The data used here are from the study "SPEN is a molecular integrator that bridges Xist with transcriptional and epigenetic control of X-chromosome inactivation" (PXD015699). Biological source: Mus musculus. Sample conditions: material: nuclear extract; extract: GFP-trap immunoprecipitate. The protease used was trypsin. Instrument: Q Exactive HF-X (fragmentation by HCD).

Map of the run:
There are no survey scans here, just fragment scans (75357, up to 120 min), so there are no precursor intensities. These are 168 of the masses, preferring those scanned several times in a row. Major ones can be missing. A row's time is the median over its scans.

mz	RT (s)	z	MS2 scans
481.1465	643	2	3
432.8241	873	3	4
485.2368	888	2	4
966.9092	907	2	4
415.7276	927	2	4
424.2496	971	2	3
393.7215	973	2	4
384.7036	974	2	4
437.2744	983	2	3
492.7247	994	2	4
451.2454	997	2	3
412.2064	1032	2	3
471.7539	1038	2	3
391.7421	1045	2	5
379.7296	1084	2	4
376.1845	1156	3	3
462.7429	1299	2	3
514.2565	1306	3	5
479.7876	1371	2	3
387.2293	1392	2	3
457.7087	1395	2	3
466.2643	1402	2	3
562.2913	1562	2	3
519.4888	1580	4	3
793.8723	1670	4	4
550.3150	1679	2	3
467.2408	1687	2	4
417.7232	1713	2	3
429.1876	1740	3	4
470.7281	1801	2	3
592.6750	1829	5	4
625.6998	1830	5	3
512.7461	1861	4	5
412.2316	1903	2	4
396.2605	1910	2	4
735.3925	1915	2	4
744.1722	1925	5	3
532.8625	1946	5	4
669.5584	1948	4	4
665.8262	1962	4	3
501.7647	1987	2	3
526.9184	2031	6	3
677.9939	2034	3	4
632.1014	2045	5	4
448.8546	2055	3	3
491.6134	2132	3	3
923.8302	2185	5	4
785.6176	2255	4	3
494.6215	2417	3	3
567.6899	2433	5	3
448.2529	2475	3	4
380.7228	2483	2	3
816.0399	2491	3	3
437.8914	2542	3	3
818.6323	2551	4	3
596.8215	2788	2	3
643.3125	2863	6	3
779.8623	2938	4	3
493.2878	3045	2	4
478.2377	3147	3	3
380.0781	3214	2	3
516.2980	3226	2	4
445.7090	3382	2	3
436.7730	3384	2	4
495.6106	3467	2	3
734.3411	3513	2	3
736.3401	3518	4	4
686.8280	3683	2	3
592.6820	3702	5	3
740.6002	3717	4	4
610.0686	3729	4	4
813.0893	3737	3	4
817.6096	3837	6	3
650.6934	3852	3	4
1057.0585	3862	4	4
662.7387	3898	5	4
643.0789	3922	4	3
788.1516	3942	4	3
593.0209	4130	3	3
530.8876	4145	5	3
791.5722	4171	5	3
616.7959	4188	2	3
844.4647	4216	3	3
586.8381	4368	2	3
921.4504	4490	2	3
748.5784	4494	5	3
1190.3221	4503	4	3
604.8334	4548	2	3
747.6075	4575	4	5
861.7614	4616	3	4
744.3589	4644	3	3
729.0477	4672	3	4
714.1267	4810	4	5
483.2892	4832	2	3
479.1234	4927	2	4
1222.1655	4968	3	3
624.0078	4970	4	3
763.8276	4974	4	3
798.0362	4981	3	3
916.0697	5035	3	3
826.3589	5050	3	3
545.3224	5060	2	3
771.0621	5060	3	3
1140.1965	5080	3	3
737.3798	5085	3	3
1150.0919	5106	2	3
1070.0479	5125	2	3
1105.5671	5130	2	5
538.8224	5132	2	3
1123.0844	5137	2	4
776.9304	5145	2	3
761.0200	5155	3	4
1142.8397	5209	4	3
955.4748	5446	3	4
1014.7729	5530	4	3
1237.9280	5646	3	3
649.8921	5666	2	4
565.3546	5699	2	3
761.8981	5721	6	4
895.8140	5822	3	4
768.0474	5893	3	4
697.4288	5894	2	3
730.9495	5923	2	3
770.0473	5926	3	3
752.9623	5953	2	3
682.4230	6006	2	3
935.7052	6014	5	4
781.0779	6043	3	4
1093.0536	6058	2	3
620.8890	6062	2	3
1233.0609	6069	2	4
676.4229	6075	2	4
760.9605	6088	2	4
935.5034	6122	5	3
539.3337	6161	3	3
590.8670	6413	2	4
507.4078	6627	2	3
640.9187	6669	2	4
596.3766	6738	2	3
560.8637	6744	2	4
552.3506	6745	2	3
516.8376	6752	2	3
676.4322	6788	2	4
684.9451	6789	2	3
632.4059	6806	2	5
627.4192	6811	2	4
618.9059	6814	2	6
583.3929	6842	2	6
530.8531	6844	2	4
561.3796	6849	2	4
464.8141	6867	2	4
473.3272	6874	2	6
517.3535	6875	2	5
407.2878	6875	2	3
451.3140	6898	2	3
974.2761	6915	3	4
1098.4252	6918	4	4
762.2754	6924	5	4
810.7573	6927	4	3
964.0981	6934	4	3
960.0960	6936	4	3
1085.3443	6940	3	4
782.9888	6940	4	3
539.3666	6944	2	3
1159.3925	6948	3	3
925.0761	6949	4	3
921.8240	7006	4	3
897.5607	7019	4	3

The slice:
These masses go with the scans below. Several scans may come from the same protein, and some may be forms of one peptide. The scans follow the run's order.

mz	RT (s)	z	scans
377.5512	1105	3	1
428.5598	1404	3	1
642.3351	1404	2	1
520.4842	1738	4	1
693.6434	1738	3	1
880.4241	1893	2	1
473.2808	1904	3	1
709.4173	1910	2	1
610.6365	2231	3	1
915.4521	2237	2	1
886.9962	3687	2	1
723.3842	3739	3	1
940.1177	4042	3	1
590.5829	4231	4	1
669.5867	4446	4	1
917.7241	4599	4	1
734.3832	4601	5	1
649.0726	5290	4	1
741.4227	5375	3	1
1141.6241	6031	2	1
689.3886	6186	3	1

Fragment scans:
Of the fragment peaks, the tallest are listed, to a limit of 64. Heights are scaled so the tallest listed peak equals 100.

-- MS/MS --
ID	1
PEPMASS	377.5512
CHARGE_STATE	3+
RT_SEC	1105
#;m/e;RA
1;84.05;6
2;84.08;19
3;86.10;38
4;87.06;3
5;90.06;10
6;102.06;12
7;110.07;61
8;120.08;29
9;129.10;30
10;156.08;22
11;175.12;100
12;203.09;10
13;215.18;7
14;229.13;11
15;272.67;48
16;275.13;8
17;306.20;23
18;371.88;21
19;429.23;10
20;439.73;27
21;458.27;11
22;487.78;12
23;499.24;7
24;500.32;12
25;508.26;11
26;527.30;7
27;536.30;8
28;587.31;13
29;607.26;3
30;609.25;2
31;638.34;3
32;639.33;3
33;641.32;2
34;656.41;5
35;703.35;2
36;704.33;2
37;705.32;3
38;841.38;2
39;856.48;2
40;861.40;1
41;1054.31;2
Match: RTSIENRVR
Confidence in the match: near certain, 98%
Interpreted peaks: {"84.05": "imm. E-H2O", "86.10": "imm. L/I", "87.06": "imm. N", "102.06": "imm. E", "175.12": "y1", "272.67": "y4++", "371.88": "p-NH3+++", "429.23": "b7++", "458.27": "b4", "487.78": "y8++", "527.30": "y4-NH3", "587.31": "b5"}

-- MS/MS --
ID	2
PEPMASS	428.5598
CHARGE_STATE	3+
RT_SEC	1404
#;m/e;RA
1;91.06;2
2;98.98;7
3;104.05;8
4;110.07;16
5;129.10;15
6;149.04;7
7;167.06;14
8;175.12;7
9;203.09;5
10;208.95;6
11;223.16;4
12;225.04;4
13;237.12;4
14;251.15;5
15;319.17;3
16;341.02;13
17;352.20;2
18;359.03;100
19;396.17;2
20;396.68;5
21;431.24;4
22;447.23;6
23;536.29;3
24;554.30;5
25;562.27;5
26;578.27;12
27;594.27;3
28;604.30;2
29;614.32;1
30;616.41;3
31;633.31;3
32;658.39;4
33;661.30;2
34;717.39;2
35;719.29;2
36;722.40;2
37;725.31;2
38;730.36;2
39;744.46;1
Match: ARPAASPAMNAAR
Confidence in the match: very likely, 90%
Interpreted peaks: {"104.05": "imm. M", "175.12": "y1", "431.24": "y4", "536.29": "b6-H2O", "554.30": "b6", "562.27": "y5", "633.31": "y6", "722.40": "b8", "730.36": "y7"}
Another precursor seems to contribute: MM[Oxidation]MQSGR (2+), giving y3 319.17, y4 447.23, y5 578.27, y6 725.31

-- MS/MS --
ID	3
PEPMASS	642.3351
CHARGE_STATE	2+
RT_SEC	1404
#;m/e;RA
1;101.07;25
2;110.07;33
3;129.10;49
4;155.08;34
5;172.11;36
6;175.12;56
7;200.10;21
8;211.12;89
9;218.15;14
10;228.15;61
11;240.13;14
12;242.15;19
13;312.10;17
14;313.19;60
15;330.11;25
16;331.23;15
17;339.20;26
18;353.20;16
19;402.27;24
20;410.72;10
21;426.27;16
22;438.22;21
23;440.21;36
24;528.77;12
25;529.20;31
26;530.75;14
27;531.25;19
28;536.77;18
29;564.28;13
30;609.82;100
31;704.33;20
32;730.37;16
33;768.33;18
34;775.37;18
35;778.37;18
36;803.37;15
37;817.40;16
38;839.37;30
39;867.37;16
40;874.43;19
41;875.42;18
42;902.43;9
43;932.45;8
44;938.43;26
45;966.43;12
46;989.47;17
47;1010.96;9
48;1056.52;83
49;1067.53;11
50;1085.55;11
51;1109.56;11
Match: ARPAASPAMNAAR
Confidence in the match: very likely, 90%
Interpreted peaks: {"175.12": "y1", "211.12": "b2-NH3", "228.15": "b2", "240.13": "int PAA", "528.77": "y11++", "730.37": "y7", "817.40": "y8", "1056.52": "y11", "1109.56": "b12"}

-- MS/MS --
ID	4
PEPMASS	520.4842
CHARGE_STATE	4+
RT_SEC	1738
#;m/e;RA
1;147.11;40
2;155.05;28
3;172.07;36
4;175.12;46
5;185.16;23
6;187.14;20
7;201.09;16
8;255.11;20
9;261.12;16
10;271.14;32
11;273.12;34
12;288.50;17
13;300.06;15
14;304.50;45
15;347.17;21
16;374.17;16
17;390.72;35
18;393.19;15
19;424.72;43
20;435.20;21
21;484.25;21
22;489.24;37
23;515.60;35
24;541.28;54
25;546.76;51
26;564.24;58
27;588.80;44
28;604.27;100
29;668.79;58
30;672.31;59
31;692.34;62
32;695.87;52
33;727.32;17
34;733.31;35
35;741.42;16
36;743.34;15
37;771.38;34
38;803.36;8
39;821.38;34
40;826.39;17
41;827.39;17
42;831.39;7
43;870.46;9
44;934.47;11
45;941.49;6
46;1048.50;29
Match: QRNTNEEDDEVREAMSR
Confidence in the match: near certain, 99%
Interpreted peaks: {"175.12": "y1", "393.19": "y3", "424.72": "y7++", "489.24": "y8++", "546.76": "y9++", "604.27": "y10++", "668.79": "y11++", "733.31": "y12++", "743.34": "b6"}
Another precursor seems to contribute: AAQVMGPPDR (2+), giving b3 271.14, y4 484.25, y5 541.28, y6 672.31, y7 771.38

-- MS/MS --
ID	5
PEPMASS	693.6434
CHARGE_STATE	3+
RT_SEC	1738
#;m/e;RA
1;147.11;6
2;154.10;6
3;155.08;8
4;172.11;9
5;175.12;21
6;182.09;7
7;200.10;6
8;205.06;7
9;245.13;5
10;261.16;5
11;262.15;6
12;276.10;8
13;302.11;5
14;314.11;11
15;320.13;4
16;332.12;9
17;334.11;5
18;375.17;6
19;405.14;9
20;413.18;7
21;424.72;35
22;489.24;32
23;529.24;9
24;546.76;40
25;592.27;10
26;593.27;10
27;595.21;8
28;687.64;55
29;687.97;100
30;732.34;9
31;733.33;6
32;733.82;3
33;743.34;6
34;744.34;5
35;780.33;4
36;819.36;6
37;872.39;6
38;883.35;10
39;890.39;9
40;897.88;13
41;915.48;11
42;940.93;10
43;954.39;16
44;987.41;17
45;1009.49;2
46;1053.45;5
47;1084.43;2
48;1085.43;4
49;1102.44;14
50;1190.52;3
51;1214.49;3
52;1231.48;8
Same neutral mass as scan 4, at another charge and at about the same time. The peaks in common include that scan's b6, y1, y7++, y8++ and y9++.
Match: QRNTNEEDDEVREAMSR
Confidence in the match: near certain, 99%
Interpreted peaks: {"175.12": "y1", "245.13": "y2-NH3", "262.15": "y2", "424.72": "y7++", "489.24": "y8++", "546.76": "y9++", "593.27": "y5", "687.64": "p-H2O+++", "687.97": "p-NH3+++", "732.34": "y6-NH3", "743.34": "b6", "872.39": "b7", "897.88": "y15++", "987.41": "b8", "1084.43": "b9-H2O", "1102.44": "b9", "1190.52": "y10-NH3", "1231.48": "b10"}

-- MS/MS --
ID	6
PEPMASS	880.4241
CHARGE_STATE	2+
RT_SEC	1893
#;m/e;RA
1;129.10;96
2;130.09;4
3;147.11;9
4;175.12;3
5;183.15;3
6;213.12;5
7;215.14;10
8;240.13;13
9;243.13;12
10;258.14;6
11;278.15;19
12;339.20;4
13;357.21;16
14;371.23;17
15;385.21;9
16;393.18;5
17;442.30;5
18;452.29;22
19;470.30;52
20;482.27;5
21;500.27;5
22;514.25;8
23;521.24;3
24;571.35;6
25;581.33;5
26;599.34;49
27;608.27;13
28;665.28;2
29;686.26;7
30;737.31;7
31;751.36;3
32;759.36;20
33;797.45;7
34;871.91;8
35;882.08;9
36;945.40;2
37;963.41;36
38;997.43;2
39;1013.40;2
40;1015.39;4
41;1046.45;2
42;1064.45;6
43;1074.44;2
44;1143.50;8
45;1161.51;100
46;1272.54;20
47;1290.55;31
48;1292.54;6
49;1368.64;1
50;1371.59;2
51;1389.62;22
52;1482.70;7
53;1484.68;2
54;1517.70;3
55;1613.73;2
Match: LEKVEPTPEESQDMK
Confidence in the match: near certain, 99%
Interpreted peaks: {"129.10": "y1-H2O", "130.09": "y1-NH3", "147.11": "y1", "215.14": "a2", "240.13": "int EK-H2O", "243.13": "b2", "258.14": "int EK", "278.15": "y2", "339.20": "int EKV-H2O", "357.21": "int EKV", "371.23": "b3", "393.18": "y3", "442.30": "a4", "452.29": "b4-H2O", "470.30": "b4", "521.24": "y4", "571.35": "a5", "581.33": "b5-H2O", "599.34": "b5", "608.27": "y5", "686.26": "int PEESQD", "737.31": "y6", "759.36": "y13++", "797.45": "b7", "871.91": "p-NH3++", "945.40": "y8-H2O", "963.41": "y8", "1046.45": "y9-H2O", "1064.45": "y9", "1143.50": "y10-H2O", "1161.51": "y10", "1272.54": "y11-H2O", "1290.55": "y11", "1389.62": "y12", "1482.70": "b13", "1517.70": "y13", "1613.73": "b14"}

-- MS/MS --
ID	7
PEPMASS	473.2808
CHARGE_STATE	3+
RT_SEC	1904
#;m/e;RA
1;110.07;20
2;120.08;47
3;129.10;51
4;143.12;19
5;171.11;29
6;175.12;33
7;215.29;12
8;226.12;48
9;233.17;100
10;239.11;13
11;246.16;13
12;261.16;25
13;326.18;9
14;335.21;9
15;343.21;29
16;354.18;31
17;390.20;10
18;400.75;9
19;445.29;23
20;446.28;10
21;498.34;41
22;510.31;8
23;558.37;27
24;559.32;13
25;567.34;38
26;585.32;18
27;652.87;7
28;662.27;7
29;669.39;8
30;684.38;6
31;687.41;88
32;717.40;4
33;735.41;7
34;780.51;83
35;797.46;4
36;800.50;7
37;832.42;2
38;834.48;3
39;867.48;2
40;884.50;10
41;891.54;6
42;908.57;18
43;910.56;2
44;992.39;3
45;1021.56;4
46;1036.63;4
Match: LGNPQQPGKPLIR
Confidence in the match: near certain, 99%
Interpreted peaks: {"143.12": "a2", "171.11": "b2", "175.12": "y1", "354.18": "int PQQ", "446.28": "y8-NH3++", "498.34": "y4", "510.31": "y9-NH3++", "567.34": "y10++", "652.87": "y12++", "780.51": "y7", "891.54": "y8-NH3", "908.57": "y8", "1036.63": "y9"}

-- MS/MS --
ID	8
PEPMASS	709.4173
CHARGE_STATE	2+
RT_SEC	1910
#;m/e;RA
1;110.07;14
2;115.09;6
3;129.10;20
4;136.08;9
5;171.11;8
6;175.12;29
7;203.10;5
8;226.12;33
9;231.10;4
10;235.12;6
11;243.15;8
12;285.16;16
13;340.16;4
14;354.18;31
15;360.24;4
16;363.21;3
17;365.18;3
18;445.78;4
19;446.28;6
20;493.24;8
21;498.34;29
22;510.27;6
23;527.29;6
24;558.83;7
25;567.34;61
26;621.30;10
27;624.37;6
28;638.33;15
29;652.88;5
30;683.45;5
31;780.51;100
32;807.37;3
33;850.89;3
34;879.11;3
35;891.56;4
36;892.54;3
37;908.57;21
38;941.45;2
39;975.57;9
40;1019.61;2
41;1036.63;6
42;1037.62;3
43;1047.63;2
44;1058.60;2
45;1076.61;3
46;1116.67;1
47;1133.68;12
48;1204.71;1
The same neutral mass as scan 7, at another charge and at about the same time. Shared peaks include scan 7's b2, y1, y4, y7, y8, y9, y10++ and y12++.
Match: LGNPQQPGKPLIR
Confidence in the match: near certain, 99%
Interpreted peaks: {"171.11": "b2", "175.12": "y1", "226.12": "int PQ", "285.16": "b3", "340.16": "int NPQ", "354.18": "int PQQ", "365.18": "b4-NH3", "446.28": "y8-NH3++", "493.24": "b5-NH3", "498.34": "y4", "510.27": "b5", "558.83": "y10-NH3++", "567.34": "y10++", "621.30": "b6-NH3", "624.37": "y11++", "638.33": "b6", "652.88": "y12++", "683.45": "y6", "780.51": "y7", "908.57": "y8", "1019.61": "y9-NH3", "1036.63": "y9", "1133.68": "y10"}

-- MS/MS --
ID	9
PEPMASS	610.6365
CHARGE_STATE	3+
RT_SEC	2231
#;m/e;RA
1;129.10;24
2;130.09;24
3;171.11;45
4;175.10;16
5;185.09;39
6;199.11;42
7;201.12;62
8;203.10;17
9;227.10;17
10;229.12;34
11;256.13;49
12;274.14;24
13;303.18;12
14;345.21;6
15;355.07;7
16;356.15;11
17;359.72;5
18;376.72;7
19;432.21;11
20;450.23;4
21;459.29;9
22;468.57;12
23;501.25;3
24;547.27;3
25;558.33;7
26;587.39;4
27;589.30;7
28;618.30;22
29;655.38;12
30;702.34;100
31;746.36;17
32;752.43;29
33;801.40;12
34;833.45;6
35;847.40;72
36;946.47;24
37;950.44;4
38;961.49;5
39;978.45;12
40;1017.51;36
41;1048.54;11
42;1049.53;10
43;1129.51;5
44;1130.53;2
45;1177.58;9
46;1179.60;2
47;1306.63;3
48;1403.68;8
Match: VEPTPEESQDMKALQK
Confidence in the match: near certain, 99%
Interpreted peaks: {"129.10": "y1-H2O", "130.09": "y1-NH3", "201.12": "a2", "229.12": "b2", "356.15": "int PEE", "359.72": "y6++", "459.29": "y4", "587.39": "y5", "589.30": "y10++", "702.34": "y12++", "801.40": "y14++", "833.45": "y7", "1048.54": "y9", "1177.58": "y10", "1306.63": "y11", "1403.68": "y12"}

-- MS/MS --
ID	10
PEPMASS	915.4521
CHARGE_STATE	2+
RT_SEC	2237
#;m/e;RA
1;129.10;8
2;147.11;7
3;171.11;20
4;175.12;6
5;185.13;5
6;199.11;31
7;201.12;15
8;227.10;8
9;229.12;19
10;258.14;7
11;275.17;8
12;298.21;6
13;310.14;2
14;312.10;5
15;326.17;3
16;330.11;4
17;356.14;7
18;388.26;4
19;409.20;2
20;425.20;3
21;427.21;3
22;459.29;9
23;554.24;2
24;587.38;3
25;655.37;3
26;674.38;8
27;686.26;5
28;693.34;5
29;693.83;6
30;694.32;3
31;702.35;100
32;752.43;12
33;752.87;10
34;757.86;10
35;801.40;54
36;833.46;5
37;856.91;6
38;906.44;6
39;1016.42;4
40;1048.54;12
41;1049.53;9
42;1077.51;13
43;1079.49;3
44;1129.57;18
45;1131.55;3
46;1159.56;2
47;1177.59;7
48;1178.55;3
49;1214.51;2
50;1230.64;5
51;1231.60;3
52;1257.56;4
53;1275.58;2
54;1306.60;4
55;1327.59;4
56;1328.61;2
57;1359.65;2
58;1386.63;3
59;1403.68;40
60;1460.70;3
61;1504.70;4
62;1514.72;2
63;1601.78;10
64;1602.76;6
The same neutral mass as scan 9, at another charge and at about the same time. Shared peaks include scan 9's y4, y5, y7, y9, y10, y12, y12++ and y14++.
Match: VEPTPEESQDMKALQK
Confidence in the match: near certain, 99%
Interpreted peaks: {"129.10": "y1-H2O", "147.11": "y1", "171.11": "int PT-CO", "185.13": "int AL", "199.11": "int PT", "201.12": "a2", "227.10": "int EP", "229.12": "b2", "258.14": "y2-NH3", "275.17": "y2", "326.17": "b3", "356.14": "int PEE", "388.26": "y3", "409.20": "b4-H2O", "427.21": "b4", "459.29": "y4", "587.38": "y5", "686.26": "int PEESQD", "693.34": "y12-H2O++", "693.83": "y12-NH3++", "702.35": "y12++", "752.87": "y13++", "801.40": "y14++", "833.46": "y7", "856.91": "y15-H2O++", "906.44": "p-H2O++", "1048.54": "y9", "1177.59": "y10", "1403.68": "y12", "1601.78": "y14"}

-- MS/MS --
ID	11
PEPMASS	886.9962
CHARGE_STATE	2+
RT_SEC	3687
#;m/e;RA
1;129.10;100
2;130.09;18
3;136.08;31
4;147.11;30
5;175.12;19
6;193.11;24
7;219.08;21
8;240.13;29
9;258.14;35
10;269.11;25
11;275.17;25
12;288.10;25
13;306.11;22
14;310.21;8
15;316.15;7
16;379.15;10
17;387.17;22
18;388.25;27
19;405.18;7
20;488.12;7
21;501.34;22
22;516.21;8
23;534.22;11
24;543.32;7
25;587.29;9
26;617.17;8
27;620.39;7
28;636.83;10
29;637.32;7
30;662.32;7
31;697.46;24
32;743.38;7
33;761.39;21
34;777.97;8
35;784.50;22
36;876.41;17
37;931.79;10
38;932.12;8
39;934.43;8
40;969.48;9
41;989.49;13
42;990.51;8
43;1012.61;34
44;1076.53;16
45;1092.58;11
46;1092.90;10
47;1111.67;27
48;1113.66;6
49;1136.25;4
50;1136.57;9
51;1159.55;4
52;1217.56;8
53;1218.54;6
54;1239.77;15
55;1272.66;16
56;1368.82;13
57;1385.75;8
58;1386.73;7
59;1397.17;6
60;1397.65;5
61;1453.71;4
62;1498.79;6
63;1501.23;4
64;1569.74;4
Match: SMSVEKVDISPVLLQK
Confidence in the match: near certain, 99%
Interpreted peaks: {"129.10": "y1-H2O", "130.09": "y1-NH3", "147.11": "y1", "219.08": "b2", "258.14": "y2-NH3", "275.17": "y2", "288.10": "b3-H2O", "306.11": "b3", "310.21": "int PVL", "316.15": "int SVE", "387.17": "b4-H2O", "388.25": "y3", "405.18": "b4", "501.34": "y4", "516.21": "b5-H2O", "534.22": "b5", "587.29": "b11++", "620.39": "y11++", "636.83": "b12++", "662.32": "b6", "697.46": "y6", "743.38": "b7-H2O", "761.39": "b7", "777.97": "y14++", "784.50": "y7", "876.41": "b8", "989.49": "b9", "1012.61": "y9", "1076.53": "b10", "1111.67": "y10", "1239.77": "y11", "1272.66": "b12", "1368.82": "y12", "1385.75": "b13", "1498.79": "b14"}

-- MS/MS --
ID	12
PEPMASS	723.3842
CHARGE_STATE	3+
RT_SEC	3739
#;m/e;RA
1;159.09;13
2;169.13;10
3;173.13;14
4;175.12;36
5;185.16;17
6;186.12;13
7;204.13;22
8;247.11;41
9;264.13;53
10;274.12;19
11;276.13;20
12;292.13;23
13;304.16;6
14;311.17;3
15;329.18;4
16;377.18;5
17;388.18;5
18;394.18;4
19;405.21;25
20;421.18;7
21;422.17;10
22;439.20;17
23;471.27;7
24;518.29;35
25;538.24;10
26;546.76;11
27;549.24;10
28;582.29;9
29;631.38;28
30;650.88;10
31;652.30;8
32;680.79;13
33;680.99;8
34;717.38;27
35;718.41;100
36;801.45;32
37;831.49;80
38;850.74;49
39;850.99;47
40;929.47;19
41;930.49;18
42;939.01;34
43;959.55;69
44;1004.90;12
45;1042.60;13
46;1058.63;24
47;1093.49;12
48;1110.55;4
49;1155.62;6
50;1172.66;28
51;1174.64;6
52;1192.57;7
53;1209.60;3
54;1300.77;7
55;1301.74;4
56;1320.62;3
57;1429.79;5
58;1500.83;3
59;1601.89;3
Match: QYFQTAEKNVQLSLLTER
Confidence in the match: near certain, 99%
Interpreted peaks: {"175.12": "y1", "264.13": "a2", "274.12": "b2-H2O", "276.13": "int FQ", "292.13": "b2", "304.16": "y2", "311.17": "int AEK-H2O", "329.18": "int AEK", "377.18": "int FQT", "388.18": "y3-NH3", "405.21": "y3", "421.18": "b3-H2O", "422.17": "b3-NH3", "439.20": "b3", "471.27": "y8-H2O++", "518.29": "y4", "546.76": "b9-H2O++", "549.24": "b4-H2O", "631.38": "y5", "650.88": "y11++", "717.38": "p-H2O+++", "718.41": "y6", "801.45": "y14++", "831.49": "y7", "930.49": "y16-NH3++", "939.01": "y16++", "959.55": "y8", "1058.63": "y9", "1093.49": "b9-NH3", "1172.66": "y10", "1192.57": "b10-NH3", "1209.60": "b10", "1300.77": "y11", "1320.62": "b11-NH3", "1429.79": "y12", "1500.83": "y13", "1601.89": "y14"}

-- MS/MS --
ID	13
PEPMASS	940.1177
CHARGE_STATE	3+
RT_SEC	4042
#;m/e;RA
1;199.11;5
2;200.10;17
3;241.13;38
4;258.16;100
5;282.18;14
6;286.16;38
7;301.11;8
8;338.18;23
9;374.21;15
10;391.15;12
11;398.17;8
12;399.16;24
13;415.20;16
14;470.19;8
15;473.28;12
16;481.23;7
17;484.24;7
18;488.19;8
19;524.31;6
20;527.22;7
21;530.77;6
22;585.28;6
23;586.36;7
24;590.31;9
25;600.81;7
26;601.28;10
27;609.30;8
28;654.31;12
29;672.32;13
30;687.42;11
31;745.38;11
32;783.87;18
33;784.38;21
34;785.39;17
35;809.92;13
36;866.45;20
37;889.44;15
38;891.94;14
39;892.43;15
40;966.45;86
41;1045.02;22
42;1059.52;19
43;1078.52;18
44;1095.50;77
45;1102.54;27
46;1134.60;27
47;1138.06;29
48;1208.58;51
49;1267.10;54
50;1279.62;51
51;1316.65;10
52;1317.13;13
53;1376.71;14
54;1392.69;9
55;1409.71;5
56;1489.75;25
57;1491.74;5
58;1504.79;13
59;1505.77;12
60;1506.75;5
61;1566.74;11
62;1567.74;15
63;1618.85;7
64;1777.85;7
Match: WVEEADNNENLQEICKSETLVQAR
Confidence in the match: near certain, 99%
Interpreted peaks: {"258.16": "a2", "286.16": "b2", "301.11": "int ADN", "374.21": "y3", "415.20": "b3", "473.28": "y4", "586.36": "y5", "687.42": "y6", "866.45": "y15++", "1045.02": "y18++", "1102.54": "y19++", "1134.60": "y10", "1138.06": "y20++", "1267.10": "y22++", "1316.65": "y23++", "1376.71": "y12", "1504.79": "y13"}

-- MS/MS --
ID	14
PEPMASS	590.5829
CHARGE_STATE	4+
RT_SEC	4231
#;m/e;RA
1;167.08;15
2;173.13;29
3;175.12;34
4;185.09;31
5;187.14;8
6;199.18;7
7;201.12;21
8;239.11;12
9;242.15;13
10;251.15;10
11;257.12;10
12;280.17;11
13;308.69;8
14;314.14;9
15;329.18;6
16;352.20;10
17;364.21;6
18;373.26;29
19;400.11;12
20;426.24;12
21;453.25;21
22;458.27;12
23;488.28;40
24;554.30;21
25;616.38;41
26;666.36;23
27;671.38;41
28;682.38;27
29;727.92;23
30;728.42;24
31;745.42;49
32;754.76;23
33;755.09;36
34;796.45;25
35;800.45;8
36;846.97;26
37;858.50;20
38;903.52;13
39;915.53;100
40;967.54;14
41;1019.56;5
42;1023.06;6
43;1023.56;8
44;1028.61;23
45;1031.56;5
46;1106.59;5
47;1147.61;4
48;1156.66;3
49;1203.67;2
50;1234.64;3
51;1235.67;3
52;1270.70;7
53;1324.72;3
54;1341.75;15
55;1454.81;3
Match: PSLQQITHIANQLGLEKDVVR
Confidence in the match: near certain, 99%
Interpreted peaks: {"167.08": "b2-H2O", "173.13": "int SL-CO", "175.12": "y1", "185.09": "b2", "201.12": "int SL", "239.11": "int TH", "242.15": "int LQ", "251.15": "int HI", "257.12": "int QQ", "280.17": "b3-H2O", "308.69": "y5++", "314.14": "int ANQ", "329.18": "int SLQ", "352.20": "int ITH", "364.21": "y6-H2O++", "373.26": "y3", "426.24": "b4", "453.25": "b8++", "458.27": "y8++", "488.28": "y4", "554.30": "b5", "616.38": "y5", "666.36": "b12++", "671.38": "y12++", "727.92": "y13++", "728.42": "y13++ isotope", "745.42": "y6", "754.76": "y20+++", "755.09": "y20+++ isotope", "796.45": "y14++", "846.97": "y15++", "858.50": "y7", "903.52": "y16++", "915.53": "y8", "967.54": "y17++", "1023.06": "y18-NH3++", "1023.56": "y18-NH3++ isotope", "1028.61": "y9", "1156.66": "y10", "1324.72": "y12-NH3", "1341.75": "y12"}

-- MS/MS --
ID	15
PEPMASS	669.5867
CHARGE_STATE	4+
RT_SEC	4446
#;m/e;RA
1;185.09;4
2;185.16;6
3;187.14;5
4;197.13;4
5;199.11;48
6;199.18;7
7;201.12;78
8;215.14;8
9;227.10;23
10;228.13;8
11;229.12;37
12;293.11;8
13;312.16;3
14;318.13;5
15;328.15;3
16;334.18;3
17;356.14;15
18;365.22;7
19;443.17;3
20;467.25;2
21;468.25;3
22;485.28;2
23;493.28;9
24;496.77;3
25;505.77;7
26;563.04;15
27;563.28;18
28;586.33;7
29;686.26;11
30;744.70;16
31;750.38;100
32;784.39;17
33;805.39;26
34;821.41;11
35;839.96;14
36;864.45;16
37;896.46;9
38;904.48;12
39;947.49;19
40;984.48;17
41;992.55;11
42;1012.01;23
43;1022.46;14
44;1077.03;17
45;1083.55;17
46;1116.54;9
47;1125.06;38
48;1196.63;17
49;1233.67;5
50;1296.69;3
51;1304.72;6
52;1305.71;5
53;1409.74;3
Compared with scan 10, the neutral mass is about 845.43 Da heavier. Shared peaks include scan 10's b2. Moved by the same mass, divided by the ion's charge: scan 10's y1 to 992.55 (y8 here), y3 to 1233.67 (y10 here), y4 to 1304.72 (y11 here), y12++ to 1125.06 (y19++ here).
Match: VEPTPEESQDMKALQKELEQFAK
Confidence in the match: near certain, 99%
Interpreted peaks: {"199.11": "int PT", "201.12": "a2", "227.10": "int EP", "229.12": "b2", "328.15": "int EPT", "356.14": "int PEE", "365.22": "y3", "443.17": "int PEES", "493.28": "y4", "496.77": "y8++", "686.26": "int PEESQD", "750.38": "y19+++", "839.96": "y14++", "864.45": "y7", "947.49": "y16++", "992.55": "y8", "1012.01": "y17++", "1116.54": "y19-NH3++", "1125.06": "y19++", "1233.67": "y10", "1304.72": "y11"}

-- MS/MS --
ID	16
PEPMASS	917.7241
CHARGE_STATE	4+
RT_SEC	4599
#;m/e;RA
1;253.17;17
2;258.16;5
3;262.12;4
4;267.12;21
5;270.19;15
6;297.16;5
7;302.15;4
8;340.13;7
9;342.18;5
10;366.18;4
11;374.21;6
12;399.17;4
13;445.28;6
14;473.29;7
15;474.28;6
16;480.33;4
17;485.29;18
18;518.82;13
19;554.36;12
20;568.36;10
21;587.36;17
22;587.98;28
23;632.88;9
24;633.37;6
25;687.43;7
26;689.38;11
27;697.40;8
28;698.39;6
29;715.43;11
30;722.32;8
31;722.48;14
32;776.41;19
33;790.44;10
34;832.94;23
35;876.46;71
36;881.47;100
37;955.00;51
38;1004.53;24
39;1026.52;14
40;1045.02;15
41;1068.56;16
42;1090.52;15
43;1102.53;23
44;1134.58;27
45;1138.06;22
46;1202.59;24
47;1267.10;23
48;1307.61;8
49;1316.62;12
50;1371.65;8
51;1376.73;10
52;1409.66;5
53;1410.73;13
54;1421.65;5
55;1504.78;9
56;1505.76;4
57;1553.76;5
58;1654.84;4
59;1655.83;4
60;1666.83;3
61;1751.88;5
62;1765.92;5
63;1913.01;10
Relative to scan 13, this peptide measures about 849.54 Da heavier. The peaks in common include that scan's y10, y12, y13, y18++, y19++, y20++, y22++ and y23++.
Match: LRPLLEKWVEEADNNENLQEICKSETLVQAR
Confidence in the match: near certain, 99%
Interpreted peaks: {"253.17": "b2-NH3", "270.19": "b2", "374.21": "y3", "473.29": "y4", "480.33": "b4", "518.82": "b8++", "568.36": "b9++", "632.88": "b10++", "687.43": "y6", "697.40": "b11++", "790.44": "b13++", "1045.02": "y18++", "1102.53": "y19++", "1134.58": "y10", "1138.06": "y20++", "1202.59": "y21++", "1267.10": "y22++", "1307.61": "y23-H2O++", "1316.62": "y23++", "1376.73": "y12", "1409.66": "y24++", "1504.78": "y13"}

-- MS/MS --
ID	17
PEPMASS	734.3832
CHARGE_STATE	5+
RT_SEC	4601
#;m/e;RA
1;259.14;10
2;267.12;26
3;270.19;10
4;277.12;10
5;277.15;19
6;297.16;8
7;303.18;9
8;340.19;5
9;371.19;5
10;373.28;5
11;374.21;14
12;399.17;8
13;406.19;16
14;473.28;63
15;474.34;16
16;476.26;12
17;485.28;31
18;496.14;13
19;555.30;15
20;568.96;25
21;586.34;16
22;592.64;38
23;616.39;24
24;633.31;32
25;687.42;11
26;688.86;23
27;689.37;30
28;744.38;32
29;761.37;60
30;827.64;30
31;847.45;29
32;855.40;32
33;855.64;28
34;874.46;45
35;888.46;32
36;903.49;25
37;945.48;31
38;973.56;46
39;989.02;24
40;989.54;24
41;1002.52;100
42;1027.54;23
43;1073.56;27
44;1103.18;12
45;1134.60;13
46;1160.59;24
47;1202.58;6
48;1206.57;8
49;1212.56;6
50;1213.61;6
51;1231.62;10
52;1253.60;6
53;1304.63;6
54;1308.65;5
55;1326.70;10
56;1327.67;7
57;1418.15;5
The same neutral mass as scan 16, in a different charge state and at about the same time. Shared peaks include that scan's b2, y3, y4, y6, y10 and y21++.
Match: LRPLLEKWVEEADNNENLQEICKSETLVQAR
Confidence in the match: very likely, 90%
Interpreted peaks: {"270.19": "b2", "371.19": "int LQE", "374.21": "y3", "473.28": "y4", "687.42": "y6", "688.86": "y12++", "689.37": "y12++ isotope", "744.38": "y13-NH3++", "847.45": "b14++", "903.49": "y8", "1073.56": "b18-H2O++", "1134.60": "y10", "1202.58": "y21++"}

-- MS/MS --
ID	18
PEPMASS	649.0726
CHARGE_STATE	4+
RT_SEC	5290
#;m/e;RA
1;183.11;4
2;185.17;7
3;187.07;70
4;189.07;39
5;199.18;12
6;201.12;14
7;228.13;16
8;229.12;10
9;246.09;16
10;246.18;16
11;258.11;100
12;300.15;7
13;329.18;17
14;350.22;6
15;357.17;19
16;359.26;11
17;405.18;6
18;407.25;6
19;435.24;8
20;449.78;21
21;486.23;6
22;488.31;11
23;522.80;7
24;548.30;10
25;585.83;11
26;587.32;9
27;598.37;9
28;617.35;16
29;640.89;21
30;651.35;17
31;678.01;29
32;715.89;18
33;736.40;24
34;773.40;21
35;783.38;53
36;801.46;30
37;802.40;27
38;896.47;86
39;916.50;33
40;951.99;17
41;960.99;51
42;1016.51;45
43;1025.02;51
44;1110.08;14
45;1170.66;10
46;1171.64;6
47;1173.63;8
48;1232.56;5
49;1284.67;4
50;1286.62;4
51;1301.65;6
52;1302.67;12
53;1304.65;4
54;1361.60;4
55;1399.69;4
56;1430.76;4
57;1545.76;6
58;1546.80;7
Match: GMGEAVQEFVDKEEKDAIEELVK
Confidence in the match: near certain, 99%
Interpreted peaks: {"187.07": "int GE", "189.07": "b2", "228.13": "int VQ", "246.09": "b3", "246.18": "y2", "258.11": "int QE", "300.15": "int EAV", "357.17": "int VQE", "359.26": "y3", "405.18": "int QEF", "488.31": "y4", "522.80": "y9++", "587.32": "y10++", "617.35": "y5", "715.89": "y12++", "773.40": "y13++", "783.38": "b21+++", "801.46": "y7", "802.40": "y21+++", "896.47": "y15++", "916.50": "y8", "951.99": "y16-H2O++", "960.99": "y16++", "1016.51": "y17-NH3++", "1025.02": "y17++", "1110.08": "y19++", "1173.63": "y10", "1284.67": "y11-H2O", "1302.67": "y11", "1430.76": "y12"}

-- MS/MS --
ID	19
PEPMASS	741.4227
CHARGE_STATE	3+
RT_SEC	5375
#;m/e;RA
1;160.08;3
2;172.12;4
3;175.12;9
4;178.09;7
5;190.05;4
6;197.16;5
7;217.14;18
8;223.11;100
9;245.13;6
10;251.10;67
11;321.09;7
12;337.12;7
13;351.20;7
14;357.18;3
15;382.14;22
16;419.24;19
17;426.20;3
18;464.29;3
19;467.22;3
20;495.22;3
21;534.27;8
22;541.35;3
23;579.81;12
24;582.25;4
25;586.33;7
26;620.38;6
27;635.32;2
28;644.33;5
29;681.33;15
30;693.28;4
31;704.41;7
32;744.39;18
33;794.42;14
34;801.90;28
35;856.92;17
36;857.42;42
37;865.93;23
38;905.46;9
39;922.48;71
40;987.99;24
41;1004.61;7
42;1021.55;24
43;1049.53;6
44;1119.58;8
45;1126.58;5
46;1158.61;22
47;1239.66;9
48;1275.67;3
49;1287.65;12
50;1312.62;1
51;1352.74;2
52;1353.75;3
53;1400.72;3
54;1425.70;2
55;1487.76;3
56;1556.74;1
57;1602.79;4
Match: RITLGYTQADVGLTLGVLFGK
Confidence in the match: very likely, 90%
Interpreted peaks: {"351.20": "y3", "464.29": "y4", "541.35": "b5", "620.38": "y6", "704.41": "b6", "1004.61": "y10", "1119.58": "b10", "1275.67": "b12"}
Another precursor seems to contribute: SYMLQDSLEHVQLFDLMR (3+), giving y1 175.12, b2 251.10, b3 382.14, y3 419.24, b4 495.22, y4 534.27, y6 794.42, y8 1021.55, y9 1158.61, y10 1287.65, y12 1487.76, y13 1602.79

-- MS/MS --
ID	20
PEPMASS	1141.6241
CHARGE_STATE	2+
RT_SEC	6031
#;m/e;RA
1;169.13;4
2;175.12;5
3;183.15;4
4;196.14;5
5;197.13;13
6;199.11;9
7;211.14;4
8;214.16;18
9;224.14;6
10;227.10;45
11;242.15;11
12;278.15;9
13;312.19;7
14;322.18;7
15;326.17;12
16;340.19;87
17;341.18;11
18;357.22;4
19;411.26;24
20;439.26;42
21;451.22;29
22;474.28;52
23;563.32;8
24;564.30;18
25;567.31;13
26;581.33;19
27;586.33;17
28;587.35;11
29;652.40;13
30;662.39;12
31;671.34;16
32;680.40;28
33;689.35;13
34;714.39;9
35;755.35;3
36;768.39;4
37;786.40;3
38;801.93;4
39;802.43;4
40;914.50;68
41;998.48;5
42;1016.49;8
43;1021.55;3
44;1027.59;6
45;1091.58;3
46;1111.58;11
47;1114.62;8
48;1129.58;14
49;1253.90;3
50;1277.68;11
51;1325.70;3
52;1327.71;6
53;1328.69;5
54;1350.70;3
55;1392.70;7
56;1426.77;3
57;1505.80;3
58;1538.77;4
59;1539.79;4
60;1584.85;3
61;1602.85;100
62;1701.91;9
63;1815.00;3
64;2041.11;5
Match: QLPELVPLDYSIPTEIPVMK
Confidence in the match: likely, 75%
Interpreted peaks: {"169.13": "int VP-CO", "183.15": "int LP-CO", "197.13": "int VP", "199.11": "int PT", "211.14": "int LP", "214.16": "a2", "224.14": "b2-H2O", "227.10": "int PE", "242.15": "b2", "278.15": "y2", "312.19": "int IPT", "322.18": "b3-NH3", "326.17": "int PLD", "340.19": "int LPE", "439.26": "int PELV", "451.22": "b4-NH3", "474.28": "y4", "563.32": "b5-H2O", "564.30": "b5-NH3", "581.33": "b5", "652.40": "a6", "662.39": "b6-H2O", "680.40": "b6", "689.35": "int PLDYSI", "801.93": "y14++", "802.43": "y14++ isotope", "914.50": "y8", "1027.59": "y9", "1114.62": "y10", "1277.68": "y11", "1392.70": "y12", "1505.80": "y13", "1584.85": "y14-H2O", "1602.85": "y14", "1701.91": "y15", "1815.00": "y16", "2041.11": "y18"}

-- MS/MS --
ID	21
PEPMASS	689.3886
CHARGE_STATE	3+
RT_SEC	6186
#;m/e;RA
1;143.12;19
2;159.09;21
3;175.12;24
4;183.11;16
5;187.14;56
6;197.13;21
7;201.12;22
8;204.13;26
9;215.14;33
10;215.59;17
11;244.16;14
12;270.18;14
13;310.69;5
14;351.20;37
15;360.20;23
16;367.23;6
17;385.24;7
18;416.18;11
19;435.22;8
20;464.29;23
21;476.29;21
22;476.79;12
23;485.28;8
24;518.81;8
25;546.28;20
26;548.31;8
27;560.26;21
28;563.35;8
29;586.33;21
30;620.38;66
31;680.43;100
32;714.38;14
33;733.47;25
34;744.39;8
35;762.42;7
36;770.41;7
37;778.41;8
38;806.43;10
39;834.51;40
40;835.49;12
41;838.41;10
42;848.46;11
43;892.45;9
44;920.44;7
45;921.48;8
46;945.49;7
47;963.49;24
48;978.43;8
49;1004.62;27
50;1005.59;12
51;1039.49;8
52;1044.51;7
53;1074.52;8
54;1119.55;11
Against scan 19, the neutral mass is about 156.10 Da lighter. Recurring here: that scan's y3, y4, y6 and y10. Shifted by that mass: scan 19's b5 to 385.24 (b4 here), b6 to 548.31 (b5 here), b10 to 963.49 (b9 here), b12 to 1119.55 (b11 here).
Match: ITLGYTQADVGLTLGVLFGK
Confidence in the match: near certain, 99%
Interpreted peaks: {"187.14": "a2", "197.13": "b2-H2O", "204.13": "y2", "215.14": "b2", "270.18": "int VGL", "310.69": "y6++", "351.20": "y3", "367.23": "y7++", "385.24": "b4", "416.18": "int TQAD", "464.29": "y4", "548.31": "b5", "563.35": "y5", "620.38": "y6", "733.47": "y7", "834.51": "y8", "848.46": "b8", "963.49": "b9", "1004.62": "y10", "1119.55": "b11"}

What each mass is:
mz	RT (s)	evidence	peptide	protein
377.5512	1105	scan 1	RTSIENRVR	Pou5f1
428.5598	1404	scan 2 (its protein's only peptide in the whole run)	ARPAASPAMNAAR	Prpsap1 (rests on one peptide)
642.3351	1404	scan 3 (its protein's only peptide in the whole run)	ARPAASPAMNAAR	Prpsap1 (rests on one peptide)
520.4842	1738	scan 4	QRNTNEEDDEVREAMSR	Mre11
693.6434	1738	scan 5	QRNTNEEDDEVREAMSR	Mre11
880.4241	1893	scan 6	LEKVEPTPEESQDMK	Pou5f1
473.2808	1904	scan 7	LGNPQQPGKPLIR	Mre11
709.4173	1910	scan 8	LGNPQQPGKPLIR	Mre11
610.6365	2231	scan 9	VEPTPEESQDMKALQK	Pou5f1
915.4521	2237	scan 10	VEPTPEESQDMKALQK	Pou5f1
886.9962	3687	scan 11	SMSVEKVDISPVLLQK	Mre11
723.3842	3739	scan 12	QYFQTAEKNVQLSLLTER	Mre11
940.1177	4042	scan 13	WVEEADNNENLQEICKSETLVQAR	Pou5f1
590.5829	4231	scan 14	PSLQQITHIANQLGLEKDVVR	Pou5f1
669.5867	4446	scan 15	VEPTPEESQDMKALQKELEQFAK	Pou5f1
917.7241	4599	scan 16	LRPLLEKWVEEADNNENLQEICKSETLVQAR	Pou5f1
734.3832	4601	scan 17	LRPLLEKWVEEADNNENLQEICKSETLVQAR	Pou5f1
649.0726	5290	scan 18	GMGEAVQEFVDKEEKDAIEELVK	Mre11
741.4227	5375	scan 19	RITLGYTQADVGLTLGVLFGK	Pou5f1
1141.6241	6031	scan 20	QLPELVPLDYSIPTEIPVMK (uncertain)	-
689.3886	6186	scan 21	ITLGYTQADVGLTLGVLFGK	Pou5f1

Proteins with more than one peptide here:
- Scans 1, 6, 9, 10, 13, 14, 15, 16, 17, 19 and 21: 9 peptides of POU domain, class 5, transcription factor 1 (Pou5f1, P20263). These scans cover residues 119-144, 150-170, 193-223, 227-235 and 248-268 of its 352 residues.
- Scans 4, 5, 7, 8, 11, 12 and 18: 5 peptides of Double-strand break repair protein MRE11 (Mre11, Q61216). These scans cover residues 156-171, 352-364, 436-476 and 510-526 of its 706 residues.